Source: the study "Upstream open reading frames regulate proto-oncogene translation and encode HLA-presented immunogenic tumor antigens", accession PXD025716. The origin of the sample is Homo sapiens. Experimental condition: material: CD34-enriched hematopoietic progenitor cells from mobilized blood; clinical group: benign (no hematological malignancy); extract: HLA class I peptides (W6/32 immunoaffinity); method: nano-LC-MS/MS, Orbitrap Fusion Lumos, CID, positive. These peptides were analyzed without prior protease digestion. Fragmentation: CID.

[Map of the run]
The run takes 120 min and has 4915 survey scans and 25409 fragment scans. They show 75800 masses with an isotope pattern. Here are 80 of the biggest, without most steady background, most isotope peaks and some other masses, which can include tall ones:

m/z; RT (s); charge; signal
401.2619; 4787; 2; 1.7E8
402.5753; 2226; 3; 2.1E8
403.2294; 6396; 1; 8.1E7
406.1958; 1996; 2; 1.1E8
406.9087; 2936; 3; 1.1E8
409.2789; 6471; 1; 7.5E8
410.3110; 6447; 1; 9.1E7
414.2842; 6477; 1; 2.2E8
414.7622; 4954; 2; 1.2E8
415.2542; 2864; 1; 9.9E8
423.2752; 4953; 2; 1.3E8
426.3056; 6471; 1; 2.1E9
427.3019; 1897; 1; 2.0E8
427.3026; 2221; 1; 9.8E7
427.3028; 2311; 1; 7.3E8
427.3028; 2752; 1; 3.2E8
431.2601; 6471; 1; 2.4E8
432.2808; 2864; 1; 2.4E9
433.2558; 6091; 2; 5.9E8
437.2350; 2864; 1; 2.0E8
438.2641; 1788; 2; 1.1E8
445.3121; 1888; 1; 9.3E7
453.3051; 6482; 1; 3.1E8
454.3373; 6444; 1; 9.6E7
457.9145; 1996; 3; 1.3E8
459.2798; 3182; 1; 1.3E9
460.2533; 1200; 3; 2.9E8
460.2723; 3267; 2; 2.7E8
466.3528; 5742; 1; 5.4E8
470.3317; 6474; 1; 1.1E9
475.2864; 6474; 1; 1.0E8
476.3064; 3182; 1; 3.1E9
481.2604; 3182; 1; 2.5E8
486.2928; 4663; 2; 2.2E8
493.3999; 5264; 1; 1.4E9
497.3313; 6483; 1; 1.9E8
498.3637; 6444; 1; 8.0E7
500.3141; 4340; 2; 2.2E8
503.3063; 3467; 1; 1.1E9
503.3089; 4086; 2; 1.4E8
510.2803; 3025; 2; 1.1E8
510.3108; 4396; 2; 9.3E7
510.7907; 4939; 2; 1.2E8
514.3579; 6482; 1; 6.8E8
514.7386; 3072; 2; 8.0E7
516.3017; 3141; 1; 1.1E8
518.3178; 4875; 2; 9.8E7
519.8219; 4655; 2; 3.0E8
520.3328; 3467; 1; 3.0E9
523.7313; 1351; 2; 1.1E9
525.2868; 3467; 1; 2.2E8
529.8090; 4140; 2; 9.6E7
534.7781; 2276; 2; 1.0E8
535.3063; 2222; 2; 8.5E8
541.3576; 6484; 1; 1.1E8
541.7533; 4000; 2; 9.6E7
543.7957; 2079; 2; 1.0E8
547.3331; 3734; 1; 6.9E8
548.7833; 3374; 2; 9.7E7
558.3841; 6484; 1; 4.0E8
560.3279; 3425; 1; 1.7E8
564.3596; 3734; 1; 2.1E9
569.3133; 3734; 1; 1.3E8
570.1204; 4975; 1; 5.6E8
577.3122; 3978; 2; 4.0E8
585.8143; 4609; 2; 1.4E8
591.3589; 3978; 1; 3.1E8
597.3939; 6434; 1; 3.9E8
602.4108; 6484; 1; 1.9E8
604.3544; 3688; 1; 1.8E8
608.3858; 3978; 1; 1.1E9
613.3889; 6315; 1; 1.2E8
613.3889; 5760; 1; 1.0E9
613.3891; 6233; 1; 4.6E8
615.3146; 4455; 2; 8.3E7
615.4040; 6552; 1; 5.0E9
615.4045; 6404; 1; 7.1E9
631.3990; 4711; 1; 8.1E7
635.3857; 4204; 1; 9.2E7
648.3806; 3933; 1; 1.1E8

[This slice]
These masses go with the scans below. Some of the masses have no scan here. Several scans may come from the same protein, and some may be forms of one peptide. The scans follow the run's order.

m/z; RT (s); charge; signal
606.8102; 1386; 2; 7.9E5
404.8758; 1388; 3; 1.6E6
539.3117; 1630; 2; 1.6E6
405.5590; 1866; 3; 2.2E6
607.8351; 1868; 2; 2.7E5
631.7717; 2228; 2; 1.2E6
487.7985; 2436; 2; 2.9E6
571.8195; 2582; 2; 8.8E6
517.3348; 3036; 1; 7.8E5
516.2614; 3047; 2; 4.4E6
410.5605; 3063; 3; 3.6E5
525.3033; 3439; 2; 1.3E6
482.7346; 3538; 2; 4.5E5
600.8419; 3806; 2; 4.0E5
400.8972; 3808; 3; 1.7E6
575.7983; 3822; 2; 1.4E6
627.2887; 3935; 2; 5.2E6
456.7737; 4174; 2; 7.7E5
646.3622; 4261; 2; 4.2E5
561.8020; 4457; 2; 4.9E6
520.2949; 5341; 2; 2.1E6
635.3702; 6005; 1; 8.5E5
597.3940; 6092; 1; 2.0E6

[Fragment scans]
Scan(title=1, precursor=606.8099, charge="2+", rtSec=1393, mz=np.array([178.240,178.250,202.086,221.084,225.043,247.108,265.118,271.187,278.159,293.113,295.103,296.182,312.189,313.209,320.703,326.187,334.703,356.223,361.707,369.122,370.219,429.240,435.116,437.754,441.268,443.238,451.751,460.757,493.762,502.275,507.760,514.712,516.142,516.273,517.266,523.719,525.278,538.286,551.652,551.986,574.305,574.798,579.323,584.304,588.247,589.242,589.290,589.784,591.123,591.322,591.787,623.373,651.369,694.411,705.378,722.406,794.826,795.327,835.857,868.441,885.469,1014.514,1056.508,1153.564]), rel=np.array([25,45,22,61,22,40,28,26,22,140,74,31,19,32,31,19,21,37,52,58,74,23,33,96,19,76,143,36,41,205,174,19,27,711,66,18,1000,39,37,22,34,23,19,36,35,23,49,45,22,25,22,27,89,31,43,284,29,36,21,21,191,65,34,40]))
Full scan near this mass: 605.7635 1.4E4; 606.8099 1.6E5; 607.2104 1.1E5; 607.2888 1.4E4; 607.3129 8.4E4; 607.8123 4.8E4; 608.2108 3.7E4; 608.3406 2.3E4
Interpreted peaks: 1056.508 is y_8; 313.209 is b_2; 441.268 is b_3; 278.159 is b_4++; 334.703 is b_5++; 370.219 is b_6++; 451.751 is b_7++; 516.273 is b_8++; 293.113 is y_2-H2O; 296.182 is b_2-NH3; 538.286 is b_4-NH3; 651.369 is b_5-NH3; 326.187 is b_5-NH3++; 722.406 is b_6-NH3; 361.707 is b_6-NH3++; 885.469 is b_7-NH3; 443.238 is b_7-NH3++; 1014.514 is b_8-NH3; 507.760 is b_8-NH3++
Top hit: RRQNIAYEY
Probability: 99%
Other possibilities: none

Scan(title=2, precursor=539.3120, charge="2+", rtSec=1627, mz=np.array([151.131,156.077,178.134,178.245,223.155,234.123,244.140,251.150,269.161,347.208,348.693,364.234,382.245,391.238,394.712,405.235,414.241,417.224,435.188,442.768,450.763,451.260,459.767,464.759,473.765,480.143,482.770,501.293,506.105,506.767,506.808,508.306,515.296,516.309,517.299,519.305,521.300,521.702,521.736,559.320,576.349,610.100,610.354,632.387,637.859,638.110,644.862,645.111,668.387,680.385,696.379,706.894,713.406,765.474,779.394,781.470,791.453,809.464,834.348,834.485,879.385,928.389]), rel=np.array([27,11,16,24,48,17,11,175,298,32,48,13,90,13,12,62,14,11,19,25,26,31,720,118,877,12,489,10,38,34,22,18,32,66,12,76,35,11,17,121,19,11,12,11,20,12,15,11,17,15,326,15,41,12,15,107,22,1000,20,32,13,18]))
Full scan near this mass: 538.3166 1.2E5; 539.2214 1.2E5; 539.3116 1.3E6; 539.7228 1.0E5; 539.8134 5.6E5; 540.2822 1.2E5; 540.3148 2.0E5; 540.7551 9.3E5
Interpreted peaks: 269.161 is y_2; 382.245 is y_3; 519.305 is y_4; 632.387 is y_5; 834.485 is y_7; 244.140 is b_2; 559.320 is b_5; 696.379 is b_6; 348.693 is b_6++; 809.464 is b_7; 405.235 is b_7++; 473.765 is b_8++; 251.150 is y_2-H2O; 364.234 is y_3-H2O; 501.293 is y_4-H2O; 791.453 is b_7-H2O; 464.759 is b_8-H2O++; 668.387 is a_6; 781.470 is a_7
Top hit: SRTTIHLHL
Probability: 99%
Other possibilities: none

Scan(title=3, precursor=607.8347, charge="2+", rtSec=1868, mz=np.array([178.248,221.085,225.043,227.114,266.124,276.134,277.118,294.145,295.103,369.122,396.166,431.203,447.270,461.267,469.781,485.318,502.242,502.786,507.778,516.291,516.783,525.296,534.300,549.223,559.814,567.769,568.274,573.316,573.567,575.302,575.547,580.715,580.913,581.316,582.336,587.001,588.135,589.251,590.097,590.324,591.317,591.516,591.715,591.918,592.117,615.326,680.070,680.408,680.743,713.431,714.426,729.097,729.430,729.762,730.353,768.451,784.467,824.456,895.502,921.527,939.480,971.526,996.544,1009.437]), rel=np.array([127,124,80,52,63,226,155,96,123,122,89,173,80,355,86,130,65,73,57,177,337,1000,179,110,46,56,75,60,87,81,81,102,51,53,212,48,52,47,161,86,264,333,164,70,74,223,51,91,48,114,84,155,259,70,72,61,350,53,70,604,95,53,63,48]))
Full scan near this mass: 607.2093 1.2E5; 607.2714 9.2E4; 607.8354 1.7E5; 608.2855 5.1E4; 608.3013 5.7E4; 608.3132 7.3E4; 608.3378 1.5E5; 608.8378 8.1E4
Interpreted peaks: 294.145 is y_2; 431.203 is y_3; 502.242 is y_4; 615.326 is y_5; 730.353 is y_6; 971.526 is y_8; 485.318 is b_4; 713.431 is b_6; 784.467 is b_7; 921.527 is b_8; 461.267 is b_8++; 525.296 is b_9++; 276.134 is y_2-H2O; 277.118 is y_2-NH3; 227.114 is b_2-NH3; 582.336 is b_5-H2O; 516.291 is b_9-H2O++; 516.783 is b_9-NH3++; 266.124 is int(HQ)
Top hit: SRIKDLAHQF
Probability: 99%
Other possibilities: none

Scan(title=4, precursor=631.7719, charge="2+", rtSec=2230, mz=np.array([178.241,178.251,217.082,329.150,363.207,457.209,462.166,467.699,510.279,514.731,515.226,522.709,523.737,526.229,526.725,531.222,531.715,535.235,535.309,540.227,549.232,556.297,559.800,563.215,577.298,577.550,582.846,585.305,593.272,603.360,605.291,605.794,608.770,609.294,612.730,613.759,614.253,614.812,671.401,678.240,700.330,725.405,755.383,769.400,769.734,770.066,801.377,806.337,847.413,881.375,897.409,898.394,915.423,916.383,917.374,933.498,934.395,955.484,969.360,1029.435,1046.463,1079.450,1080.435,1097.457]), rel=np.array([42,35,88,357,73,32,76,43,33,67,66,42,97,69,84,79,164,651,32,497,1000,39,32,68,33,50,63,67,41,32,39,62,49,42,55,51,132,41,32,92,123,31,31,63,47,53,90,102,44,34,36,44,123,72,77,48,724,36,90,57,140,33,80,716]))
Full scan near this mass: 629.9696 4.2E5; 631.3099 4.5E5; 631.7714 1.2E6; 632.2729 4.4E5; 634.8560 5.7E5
Interpreted peaks: 329.150 is y_2; 457.209 is y_3; 585.305 is y_4; 700.330 is y_5; 801.377 is y_6; 915.423 is y_7; 1046.463 is y_8; 523.737 is y_8++; 217.082 is b_2; 462.166 is b_4; 563.215 is b_5; 678.240 is b_6; 806.337 is b_7; 934.395 is b_8; 467.699 is b_8++; 1097.457 is b_9; 549.232 is b_9++; 897.409 is y_7-H2O; 898.394 is y_7-NH3; 1029.435 is y_8-NH3; 514.731 is y_8-H2O++; 515.226 is y_8-NH3++; 916.383 is b_8-H2O; 917.374 is b_8-NH3; 1079.450 is b_9-H2O; 1080.435 is b_9-NH3; 540.227 is b_9-H2O++
Top hit: SEMNTDKQYF
Probability: 99%
Other possibilities: none

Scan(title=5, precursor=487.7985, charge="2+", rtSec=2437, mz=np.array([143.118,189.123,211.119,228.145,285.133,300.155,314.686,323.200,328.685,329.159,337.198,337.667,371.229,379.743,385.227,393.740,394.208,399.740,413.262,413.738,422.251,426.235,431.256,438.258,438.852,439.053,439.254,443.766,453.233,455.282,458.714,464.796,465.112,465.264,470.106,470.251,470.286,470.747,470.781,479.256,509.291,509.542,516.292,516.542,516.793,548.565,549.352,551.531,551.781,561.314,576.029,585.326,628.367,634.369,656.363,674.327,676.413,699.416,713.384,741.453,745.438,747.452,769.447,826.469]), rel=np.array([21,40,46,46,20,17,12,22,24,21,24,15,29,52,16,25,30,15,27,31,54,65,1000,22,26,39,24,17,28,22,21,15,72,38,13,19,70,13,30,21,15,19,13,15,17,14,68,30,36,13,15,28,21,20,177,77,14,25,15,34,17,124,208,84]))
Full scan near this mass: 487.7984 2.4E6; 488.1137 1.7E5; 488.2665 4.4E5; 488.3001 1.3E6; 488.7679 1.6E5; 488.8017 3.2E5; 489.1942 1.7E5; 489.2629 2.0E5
Interpreted peaks: 189.123 is y_2; 676.413 is y_6; 747.452 is y_7; 228.145 is b_2; 455.282 is b_4; 337.198 is b_6++; 393.740 is b_7++; 422.251 is b_8++; 443.766 is y_8-NH3++; 211.119 is b_2-NH3; 438.258 is b_4-NH3; 585.326 is b_5-NH3; 656.363 is b_6-NH3; 328.685 is b_6-NH3++; 769.447 is b_7-NH3; 385.227 is b_7-NH3++; 826.469 is b_8-NH3; 413.738 is b_8-NH3++
Top hit: ARARFALGL
Probability: 99%
Other possibilities: none

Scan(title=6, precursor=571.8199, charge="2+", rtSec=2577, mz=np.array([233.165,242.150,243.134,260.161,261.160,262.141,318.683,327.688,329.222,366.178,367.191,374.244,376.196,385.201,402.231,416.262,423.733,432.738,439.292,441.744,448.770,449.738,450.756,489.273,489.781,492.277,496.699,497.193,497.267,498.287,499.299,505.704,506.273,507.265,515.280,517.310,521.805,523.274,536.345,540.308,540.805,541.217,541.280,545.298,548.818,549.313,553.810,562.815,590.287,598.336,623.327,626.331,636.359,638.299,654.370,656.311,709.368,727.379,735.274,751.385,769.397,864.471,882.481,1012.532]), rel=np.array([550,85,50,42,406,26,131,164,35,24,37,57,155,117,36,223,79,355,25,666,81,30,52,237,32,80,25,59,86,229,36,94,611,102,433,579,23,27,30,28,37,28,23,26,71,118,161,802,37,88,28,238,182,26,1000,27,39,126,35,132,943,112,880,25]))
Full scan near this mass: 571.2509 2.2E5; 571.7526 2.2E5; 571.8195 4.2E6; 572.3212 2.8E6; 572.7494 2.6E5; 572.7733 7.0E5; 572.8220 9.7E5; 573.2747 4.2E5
Interpreted peaks: 260.161 is y_3; 769.397 is y_7; 385.201 is y_7++; 882.481 is y_8; 441.744 is y_8++; 515.280 is y_9++; 261.160 is b_2; 374.244 is b_3; 598.336 is b_5; 506.273 is b_9++; 242.150 is y_3-H2O; 751.385 is y_7-H2O; 376.196 is y_7-H2O++; 864.471 is y_8-H2O; 432.738 is y_8-H2O++; 1012.532 is y_9-NH3; 497.267 is b_9-H2O++; 233.165 is a_2; 562.815 is p-H2O++
Top hit: LFLSHREGAI
Probability: 80%
Other possibilities: LFLSHERGAI, 15%
Two adjacent residues could be the other way round.

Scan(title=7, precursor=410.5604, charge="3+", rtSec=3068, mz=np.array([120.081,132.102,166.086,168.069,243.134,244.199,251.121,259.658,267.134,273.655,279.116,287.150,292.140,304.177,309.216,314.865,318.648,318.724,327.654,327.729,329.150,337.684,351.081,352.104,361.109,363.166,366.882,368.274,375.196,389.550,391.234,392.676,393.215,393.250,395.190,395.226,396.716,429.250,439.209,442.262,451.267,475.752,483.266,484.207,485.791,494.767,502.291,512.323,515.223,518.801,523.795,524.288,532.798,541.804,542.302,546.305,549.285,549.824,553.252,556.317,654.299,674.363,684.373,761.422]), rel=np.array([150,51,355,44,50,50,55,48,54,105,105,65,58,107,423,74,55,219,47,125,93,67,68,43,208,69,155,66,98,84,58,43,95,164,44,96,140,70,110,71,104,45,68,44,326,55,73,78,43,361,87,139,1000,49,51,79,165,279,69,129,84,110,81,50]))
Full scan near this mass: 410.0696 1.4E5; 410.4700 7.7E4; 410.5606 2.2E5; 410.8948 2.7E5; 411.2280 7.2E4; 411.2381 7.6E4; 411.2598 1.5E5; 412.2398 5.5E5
Interpreted peaks: 166.086 is y_1; 329.150 is y_2; 556.317 is y_4; 684.373 is y_5; 541.804 is y_8++; 304.177 is b_2; 546.305 is b_4; 273.655 is b_4++; 674.363 is b_5; 337.684 is b_5++; 451.267 is b_7++; 532.798 is b_8++; 287.150 is b_2-NH3; 393.215 is b_6-NH3++; 442.262 is b_7-H2O++; 523.795 is b_8-H2O++; 524.288 is b_8-NH3++; 391.234 is int(KVY); 120.081 is imm F; 542.302 is y_8++ M+1
Top hit: FRLEQKVYF
Probability: 99%
Other possibilities: none

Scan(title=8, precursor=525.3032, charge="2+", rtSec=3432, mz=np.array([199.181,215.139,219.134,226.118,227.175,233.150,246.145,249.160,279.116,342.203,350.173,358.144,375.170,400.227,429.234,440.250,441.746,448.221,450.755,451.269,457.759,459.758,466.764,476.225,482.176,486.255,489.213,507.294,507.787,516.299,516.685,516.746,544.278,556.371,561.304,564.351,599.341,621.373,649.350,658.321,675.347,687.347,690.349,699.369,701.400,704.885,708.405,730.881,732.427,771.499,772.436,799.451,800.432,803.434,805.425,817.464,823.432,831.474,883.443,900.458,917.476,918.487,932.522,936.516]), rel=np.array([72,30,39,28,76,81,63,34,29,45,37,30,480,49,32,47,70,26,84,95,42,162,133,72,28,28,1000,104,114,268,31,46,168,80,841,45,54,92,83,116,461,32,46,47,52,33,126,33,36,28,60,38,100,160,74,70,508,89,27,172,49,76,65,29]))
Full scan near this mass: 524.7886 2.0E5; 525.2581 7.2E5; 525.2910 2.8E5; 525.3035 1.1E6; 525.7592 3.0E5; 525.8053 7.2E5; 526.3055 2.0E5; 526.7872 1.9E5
Interpreted peaks: 451.269 is y_3; 564.351 is y_4; 621.373 is y_5; 708.405 is y_6; 823.432 is y_7; 936.516 is y_8; 227.175 is b_2; 342.203 is b_3; 429.234 is b_4; 486.255 is b_5; 599.341 is b_6; 459.758 is b_8++; 805.425 is y_7-H2O; 450.755 is b_8-H2O++; 199.181 is a_2; 516.299 is p-H2O++
Top hit: ILDSGIYRI
Probability: 99%
Other possibilities: none

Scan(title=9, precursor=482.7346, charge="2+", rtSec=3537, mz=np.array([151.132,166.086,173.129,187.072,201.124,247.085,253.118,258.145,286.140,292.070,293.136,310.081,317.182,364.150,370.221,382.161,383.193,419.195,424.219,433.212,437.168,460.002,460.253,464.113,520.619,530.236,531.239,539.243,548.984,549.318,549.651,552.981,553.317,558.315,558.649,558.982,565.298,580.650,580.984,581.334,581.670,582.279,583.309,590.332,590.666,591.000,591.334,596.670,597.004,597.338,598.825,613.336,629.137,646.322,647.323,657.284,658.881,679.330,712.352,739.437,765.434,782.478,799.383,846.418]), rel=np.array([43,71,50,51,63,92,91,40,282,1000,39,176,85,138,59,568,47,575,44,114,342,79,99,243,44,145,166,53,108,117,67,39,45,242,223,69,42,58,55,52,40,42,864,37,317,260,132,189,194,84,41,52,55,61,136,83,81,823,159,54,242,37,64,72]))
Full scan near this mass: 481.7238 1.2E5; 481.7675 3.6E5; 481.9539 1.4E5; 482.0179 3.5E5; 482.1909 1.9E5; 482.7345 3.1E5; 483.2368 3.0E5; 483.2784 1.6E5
Interpreted peaks: 166.086 is y_1; 253.118 is y_2; 382.161 is y_3; 582.279 is y_5; 679.330 is y_6; 187.072 is b_2; 286.140 is b_3; 383.193 is b_4; 583.309 is b_6; 712.352 is b_7; 799.383 is b_8; 364.150 is y_3-H2O; 565.298 is b_6-H2O; 258.145 is a_3
Top hit: GEVPTVESF
Probability: 99%
Other possibilities: none

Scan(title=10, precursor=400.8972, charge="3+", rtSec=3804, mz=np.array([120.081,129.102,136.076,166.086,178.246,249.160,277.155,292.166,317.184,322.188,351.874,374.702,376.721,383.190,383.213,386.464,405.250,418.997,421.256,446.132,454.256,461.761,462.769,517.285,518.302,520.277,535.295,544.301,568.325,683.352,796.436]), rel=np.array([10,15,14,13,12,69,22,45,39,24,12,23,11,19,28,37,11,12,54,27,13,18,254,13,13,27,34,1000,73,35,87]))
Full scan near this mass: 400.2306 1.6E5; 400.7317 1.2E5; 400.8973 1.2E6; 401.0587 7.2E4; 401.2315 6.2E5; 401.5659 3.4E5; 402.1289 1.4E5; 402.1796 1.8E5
Interpreted peaks: 166.086 is y_1; 322.188 is y_2; 421.256 is y_3; 568.325 is y_4; 683.352 is y_5; 796.436 is y_6; 462.769 is y_7++; 544.301 is y_8++; 277.155 is b_2; 405.250 is b_3; 317.184 is b_5++; 518.302 is b_8++; 454.256 is y_7-NH3++; 535.295 is y_8-H2O++; 249.160 is a_2; 292.166 is int(YK); 520.277 is int(YKID); 120.081 is imm F; 136.076 is imm Y
Top hit: IYKIDFVRF
Probability: 99%
Other possibilities: none

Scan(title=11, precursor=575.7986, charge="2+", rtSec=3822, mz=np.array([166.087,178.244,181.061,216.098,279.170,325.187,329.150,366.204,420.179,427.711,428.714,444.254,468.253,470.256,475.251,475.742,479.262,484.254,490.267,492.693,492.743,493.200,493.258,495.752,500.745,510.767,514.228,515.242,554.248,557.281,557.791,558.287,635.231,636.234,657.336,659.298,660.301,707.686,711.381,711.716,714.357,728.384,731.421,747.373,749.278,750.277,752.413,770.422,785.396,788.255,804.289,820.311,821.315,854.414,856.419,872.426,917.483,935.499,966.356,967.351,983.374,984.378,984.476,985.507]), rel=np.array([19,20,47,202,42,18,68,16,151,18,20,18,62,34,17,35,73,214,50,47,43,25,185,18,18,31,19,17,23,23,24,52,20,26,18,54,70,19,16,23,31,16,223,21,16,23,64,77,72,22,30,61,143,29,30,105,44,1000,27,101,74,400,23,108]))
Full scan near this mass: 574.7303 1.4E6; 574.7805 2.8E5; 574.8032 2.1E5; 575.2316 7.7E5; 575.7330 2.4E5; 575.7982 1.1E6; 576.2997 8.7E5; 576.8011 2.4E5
Interpreted peaks: 166.087 is y_1; 279.170 is y_2; 366.204 is y_3; 935.499 is y_8; 468.253 is y_8++; 216.098 is b_2; 714.357 is b_6; 785.396 is b_7; 872.426 is b_8; 985.507 is b_9; 493.258 is b_9++; 917.483 is y_8-H2O; 854.414 is b_8-H2O; 427.711 is b_8-H2O++; 484.254 is b_9-H2O++; 657.336 is int(PKSWAS)
Top hit: SQPKSWASLF
Probability: 99%
Other possibilities: none
Apparently also in the isolation window: NFDEENAYF, 2+, precursor 574.73. Ions: 329.150 is y_2; 514.228 is y_4; 635.231 is b_5; 749.278 is b_6; 820.311 is b_7; 983.374 is b_8

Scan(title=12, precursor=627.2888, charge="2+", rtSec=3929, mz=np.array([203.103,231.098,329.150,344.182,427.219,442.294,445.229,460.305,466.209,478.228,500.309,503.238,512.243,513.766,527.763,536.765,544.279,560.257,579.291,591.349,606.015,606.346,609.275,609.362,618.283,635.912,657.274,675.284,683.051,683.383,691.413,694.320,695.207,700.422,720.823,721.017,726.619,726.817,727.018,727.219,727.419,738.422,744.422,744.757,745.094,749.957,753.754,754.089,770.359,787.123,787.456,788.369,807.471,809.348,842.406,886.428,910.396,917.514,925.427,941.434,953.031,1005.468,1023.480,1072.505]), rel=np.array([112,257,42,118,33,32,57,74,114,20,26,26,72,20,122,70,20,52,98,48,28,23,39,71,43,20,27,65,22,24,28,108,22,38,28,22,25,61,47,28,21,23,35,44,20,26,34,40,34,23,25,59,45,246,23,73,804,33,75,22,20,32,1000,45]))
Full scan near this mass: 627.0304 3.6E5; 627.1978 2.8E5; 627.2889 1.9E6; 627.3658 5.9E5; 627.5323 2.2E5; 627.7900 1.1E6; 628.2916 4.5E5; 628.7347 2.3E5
Interpreted peaks: 329.150 is y_2; 466.209 is y_3; 579.291 is y_4; 694.320 is y_5; 809.348 is y_6; 910.396 is y_7; 1023.480 is y_8; 512.243 is y_8++; 231.098 is b_2; 344.182 is b_3; 445.229 is b_4; 560.257 is b_5; 675.284 is b_6; 788.369 is b_7; 925.427 is b_8; 1072.505 is b_9; 1005.468 is y_8-H2O; 503.238 is y_8-H2O++; 427.219 is b_4-H2O; 657.274 is b_6-H2O; 770.359 is b_7-H2O; 203.103 is a_2; 618.283 is p-H2O++
Top hit: TEITDDLHFY
Probability: 99%
Other possibilities: none

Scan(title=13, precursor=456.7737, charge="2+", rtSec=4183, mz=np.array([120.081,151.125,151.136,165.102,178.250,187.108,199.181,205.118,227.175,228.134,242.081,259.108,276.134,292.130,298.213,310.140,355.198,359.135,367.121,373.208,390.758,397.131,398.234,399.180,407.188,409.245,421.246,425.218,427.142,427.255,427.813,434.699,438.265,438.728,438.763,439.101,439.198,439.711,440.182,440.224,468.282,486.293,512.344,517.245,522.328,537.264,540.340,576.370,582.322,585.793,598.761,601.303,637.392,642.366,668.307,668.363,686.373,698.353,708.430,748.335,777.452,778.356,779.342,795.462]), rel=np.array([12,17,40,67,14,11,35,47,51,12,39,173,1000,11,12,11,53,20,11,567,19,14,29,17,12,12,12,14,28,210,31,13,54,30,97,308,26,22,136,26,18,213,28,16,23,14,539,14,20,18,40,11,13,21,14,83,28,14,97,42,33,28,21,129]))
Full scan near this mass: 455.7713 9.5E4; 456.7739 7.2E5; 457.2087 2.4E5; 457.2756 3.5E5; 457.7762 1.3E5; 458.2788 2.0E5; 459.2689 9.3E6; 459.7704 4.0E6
Interpreted peaks: 205.118 is y_2; 373.208 is y_4; 486.293 is y_5; 686.373 is y_7; 227.175 is b_2; 298.213 is b_3; 427.255 is b_4; 540.340 is b_5; 637.392 is b_6; 708.430 is b_7; 795.462 is b_8; 187.108 is y_2-H2O; 355.198 is y_4-H2O; 468.282 is y_5-H2O; 668.363 is y_7-H2O; 409.245 is b_4-H2O; 522.328 is b_5-H2O; 777.452 is b_8-H2O; 199.181 is a_2; 512.344 is a_5
Top hit: LLAELPASV
Probability: 99%
Other possibilities: none

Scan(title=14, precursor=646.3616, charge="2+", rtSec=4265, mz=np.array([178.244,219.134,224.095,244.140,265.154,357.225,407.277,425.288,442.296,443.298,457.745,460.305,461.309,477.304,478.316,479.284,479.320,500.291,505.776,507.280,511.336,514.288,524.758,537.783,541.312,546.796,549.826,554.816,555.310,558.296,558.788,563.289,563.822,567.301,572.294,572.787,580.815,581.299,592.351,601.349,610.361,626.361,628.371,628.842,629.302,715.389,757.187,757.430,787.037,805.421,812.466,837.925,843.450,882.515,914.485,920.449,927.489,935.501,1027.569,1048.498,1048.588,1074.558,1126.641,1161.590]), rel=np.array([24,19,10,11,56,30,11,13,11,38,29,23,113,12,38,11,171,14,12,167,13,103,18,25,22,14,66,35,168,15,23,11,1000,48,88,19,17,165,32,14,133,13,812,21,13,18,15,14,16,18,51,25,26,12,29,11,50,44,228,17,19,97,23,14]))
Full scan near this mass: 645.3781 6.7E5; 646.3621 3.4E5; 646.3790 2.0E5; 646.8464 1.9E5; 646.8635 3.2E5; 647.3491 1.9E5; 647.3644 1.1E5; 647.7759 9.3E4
Interpreted peaks: 265.154 is y_2; 935.501 is y_8; 1048.588 is y_9; 244.140 is b_2; 357.225 is b_3; 601.349 is b_5; 715.389 is b_6; 843.450 is b_7; 914.485 is b_8; 457.745 is b_8++; 1027.569 is b_9; 514.288 is b_9++; 1126.641 is b_10; 563.822 is b_10++; 505.776 is b_9-NH3++; 554.816 is b_10-H2O++; 555.310 is b_10-NH3++
Top hit: SRIPFNQALVF
Probability: 99%
Other possibilities: none

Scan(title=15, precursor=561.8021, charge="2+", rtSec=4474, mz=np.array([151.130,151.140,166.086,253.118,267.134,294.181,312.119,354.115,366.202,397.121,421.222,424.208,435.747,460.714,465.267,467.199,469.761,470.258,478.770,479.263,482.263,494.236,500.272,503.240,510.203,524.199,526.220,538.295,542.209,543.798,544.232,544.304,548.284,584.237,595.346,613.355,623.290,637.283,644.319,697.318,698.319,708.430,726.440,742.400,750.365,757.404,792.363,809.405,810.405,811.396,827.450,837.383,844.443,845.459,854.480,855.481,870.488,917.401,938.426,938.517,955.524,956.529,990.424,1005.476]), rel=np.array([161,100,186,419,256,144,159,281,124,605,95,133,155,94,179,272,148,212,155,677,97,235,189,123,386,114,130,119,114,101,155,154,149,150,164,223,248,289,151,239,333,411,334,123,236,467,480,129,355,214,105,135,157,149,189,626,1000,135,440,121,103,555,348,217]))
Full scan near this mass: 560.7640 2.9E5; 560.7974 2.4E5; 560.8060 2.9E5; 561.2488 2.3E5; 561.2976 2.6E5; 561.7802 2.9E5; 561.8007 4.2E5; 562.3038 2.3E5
Interpreted peaks: 166.086 is y_1; 253.118 is y_2; 366.202 is y_3; 644.319 is b_6; 757.404 is b_7; 870.488 is b_8; 435.747 is b_8++; 479.263 is b_9++; 470.258 is b_9-H2O++
Top hit: GRMGIEILSF
Probability: 90%
Other possibilities: none

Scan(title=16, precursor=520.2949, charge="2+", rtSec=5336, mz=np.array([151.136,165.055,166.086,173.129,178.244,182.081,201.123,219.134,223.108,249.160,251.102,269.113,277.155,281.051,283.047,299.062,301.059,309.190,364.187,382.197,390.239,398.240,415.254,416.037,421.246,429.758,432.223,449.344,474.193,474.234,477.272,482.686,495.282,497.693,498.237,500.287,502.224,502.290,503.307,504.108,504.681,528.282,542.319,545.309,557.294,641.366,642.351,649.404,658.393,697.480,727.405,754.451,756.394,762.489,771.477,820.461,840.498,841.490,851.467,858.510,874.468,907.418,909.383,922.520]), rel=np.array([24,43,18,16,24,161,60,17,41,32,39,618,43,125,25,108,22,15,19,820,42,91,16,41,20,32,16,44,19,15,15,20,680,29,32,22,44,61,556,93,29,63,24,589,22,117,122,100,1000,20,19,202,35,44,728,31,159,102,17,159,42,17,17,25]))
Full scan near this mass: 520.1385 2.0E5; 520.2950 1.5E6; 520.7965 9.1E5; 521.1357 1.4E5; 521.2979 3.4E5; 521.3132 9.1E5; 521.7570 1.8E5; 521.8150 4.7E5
Interpreted peaks: 182.081 is y_1; 269.113 is y_2; 382.197 is y_3; 495.282 is y_4; 642.351 is y_5; 756.394 is y_6; 398.240 is b_4; 545.309 is b_5; 658.393 is b_6; 771.477 is b_7; 858.510 is b_8; 251.102 is y_2-H2O; 364.187 is y_3-H2O; 477.272 is y_4-H2O; 851.467 is y_7-H2O; 528.282 is b_5-NH3; 641.366 is b_6-NH3; 754.451 is b_7-NH3; 840.498 is b_8-H2O; 841.490 is b_8-NH3; 173.129 is int(IS-CO); 201.123 is int(IS)
Top hit: VALNFIISY
Probability: 99%
Other possibilities: none

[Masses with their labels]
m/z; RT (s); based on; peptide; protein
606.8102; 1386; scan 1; RRQNIAYEY; IQGAP2
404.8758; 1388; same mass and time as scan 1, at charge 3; RRQNIAYEY; IQGAP2
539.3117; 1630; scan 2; SRTTIHLHL; ADGRE5
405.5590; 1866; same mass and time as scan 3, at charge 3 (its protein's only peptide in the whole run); SRIKDLAHQF; CD38 (rests on one peptide)
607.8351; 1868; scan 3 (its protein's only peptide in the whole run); SRIKDLAHQF; CD38 (rests on one peptide)
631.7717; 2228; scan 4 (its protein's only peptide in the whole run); SEMNTDKQYF; NMD3 (rests on one peptide)
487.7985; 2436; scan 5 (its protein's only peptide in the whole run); ARARFALGL; PGLS (rests on one peptide)
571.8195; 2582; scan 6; LFLSHREGAI (uncertain); HPS5, if the peptide is right
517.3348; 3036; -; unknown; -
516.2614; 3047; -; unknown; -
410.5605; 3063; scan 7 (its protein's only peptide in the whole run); FRLEQKVYF; PDE6D (rests on one peptide)
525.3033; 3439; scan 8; ILDSGIYRI; HPS5
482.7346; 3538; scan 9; GEVPTVESF; IQGAP2
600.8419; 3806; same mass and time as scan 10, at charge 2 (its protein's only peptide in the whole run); IYKIDFVRF; UNC119 (rests on one peptide)
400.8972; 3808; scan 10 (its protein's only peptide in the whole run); IYKIDFVRF; UNC119 (rests on one peptide)
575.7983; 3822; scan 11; SQPKSWASLF; USP10
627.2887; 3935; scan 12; TEITDDLHFY; SND1
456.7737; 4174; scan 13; LLAELPASV; FLOT2
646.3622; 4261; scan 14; SRIPFNQALVF; DDX20
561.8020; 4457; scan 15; GRMGIEILSF; FLOT2
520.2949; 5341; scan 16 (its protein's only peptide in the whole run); VALNFIISY; TOB2 (or a close relative) (rests on one peptide)
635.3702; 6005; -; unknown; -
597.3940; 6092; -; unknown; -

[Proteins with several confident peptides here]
- Scans 1 and 9: 2 peptides of Ras GTPase-activating-like protein IQGAP2 (IQGAP2, Q13576). These scans cover residues 32-40 and 1245-1253 of its 1575 residues.
- Scans 13 and 15: 2 peptides of Flotillin-2 (FLOT2, Q14254). These scans cover residues 143-152 and 398-406 of its 428 residues.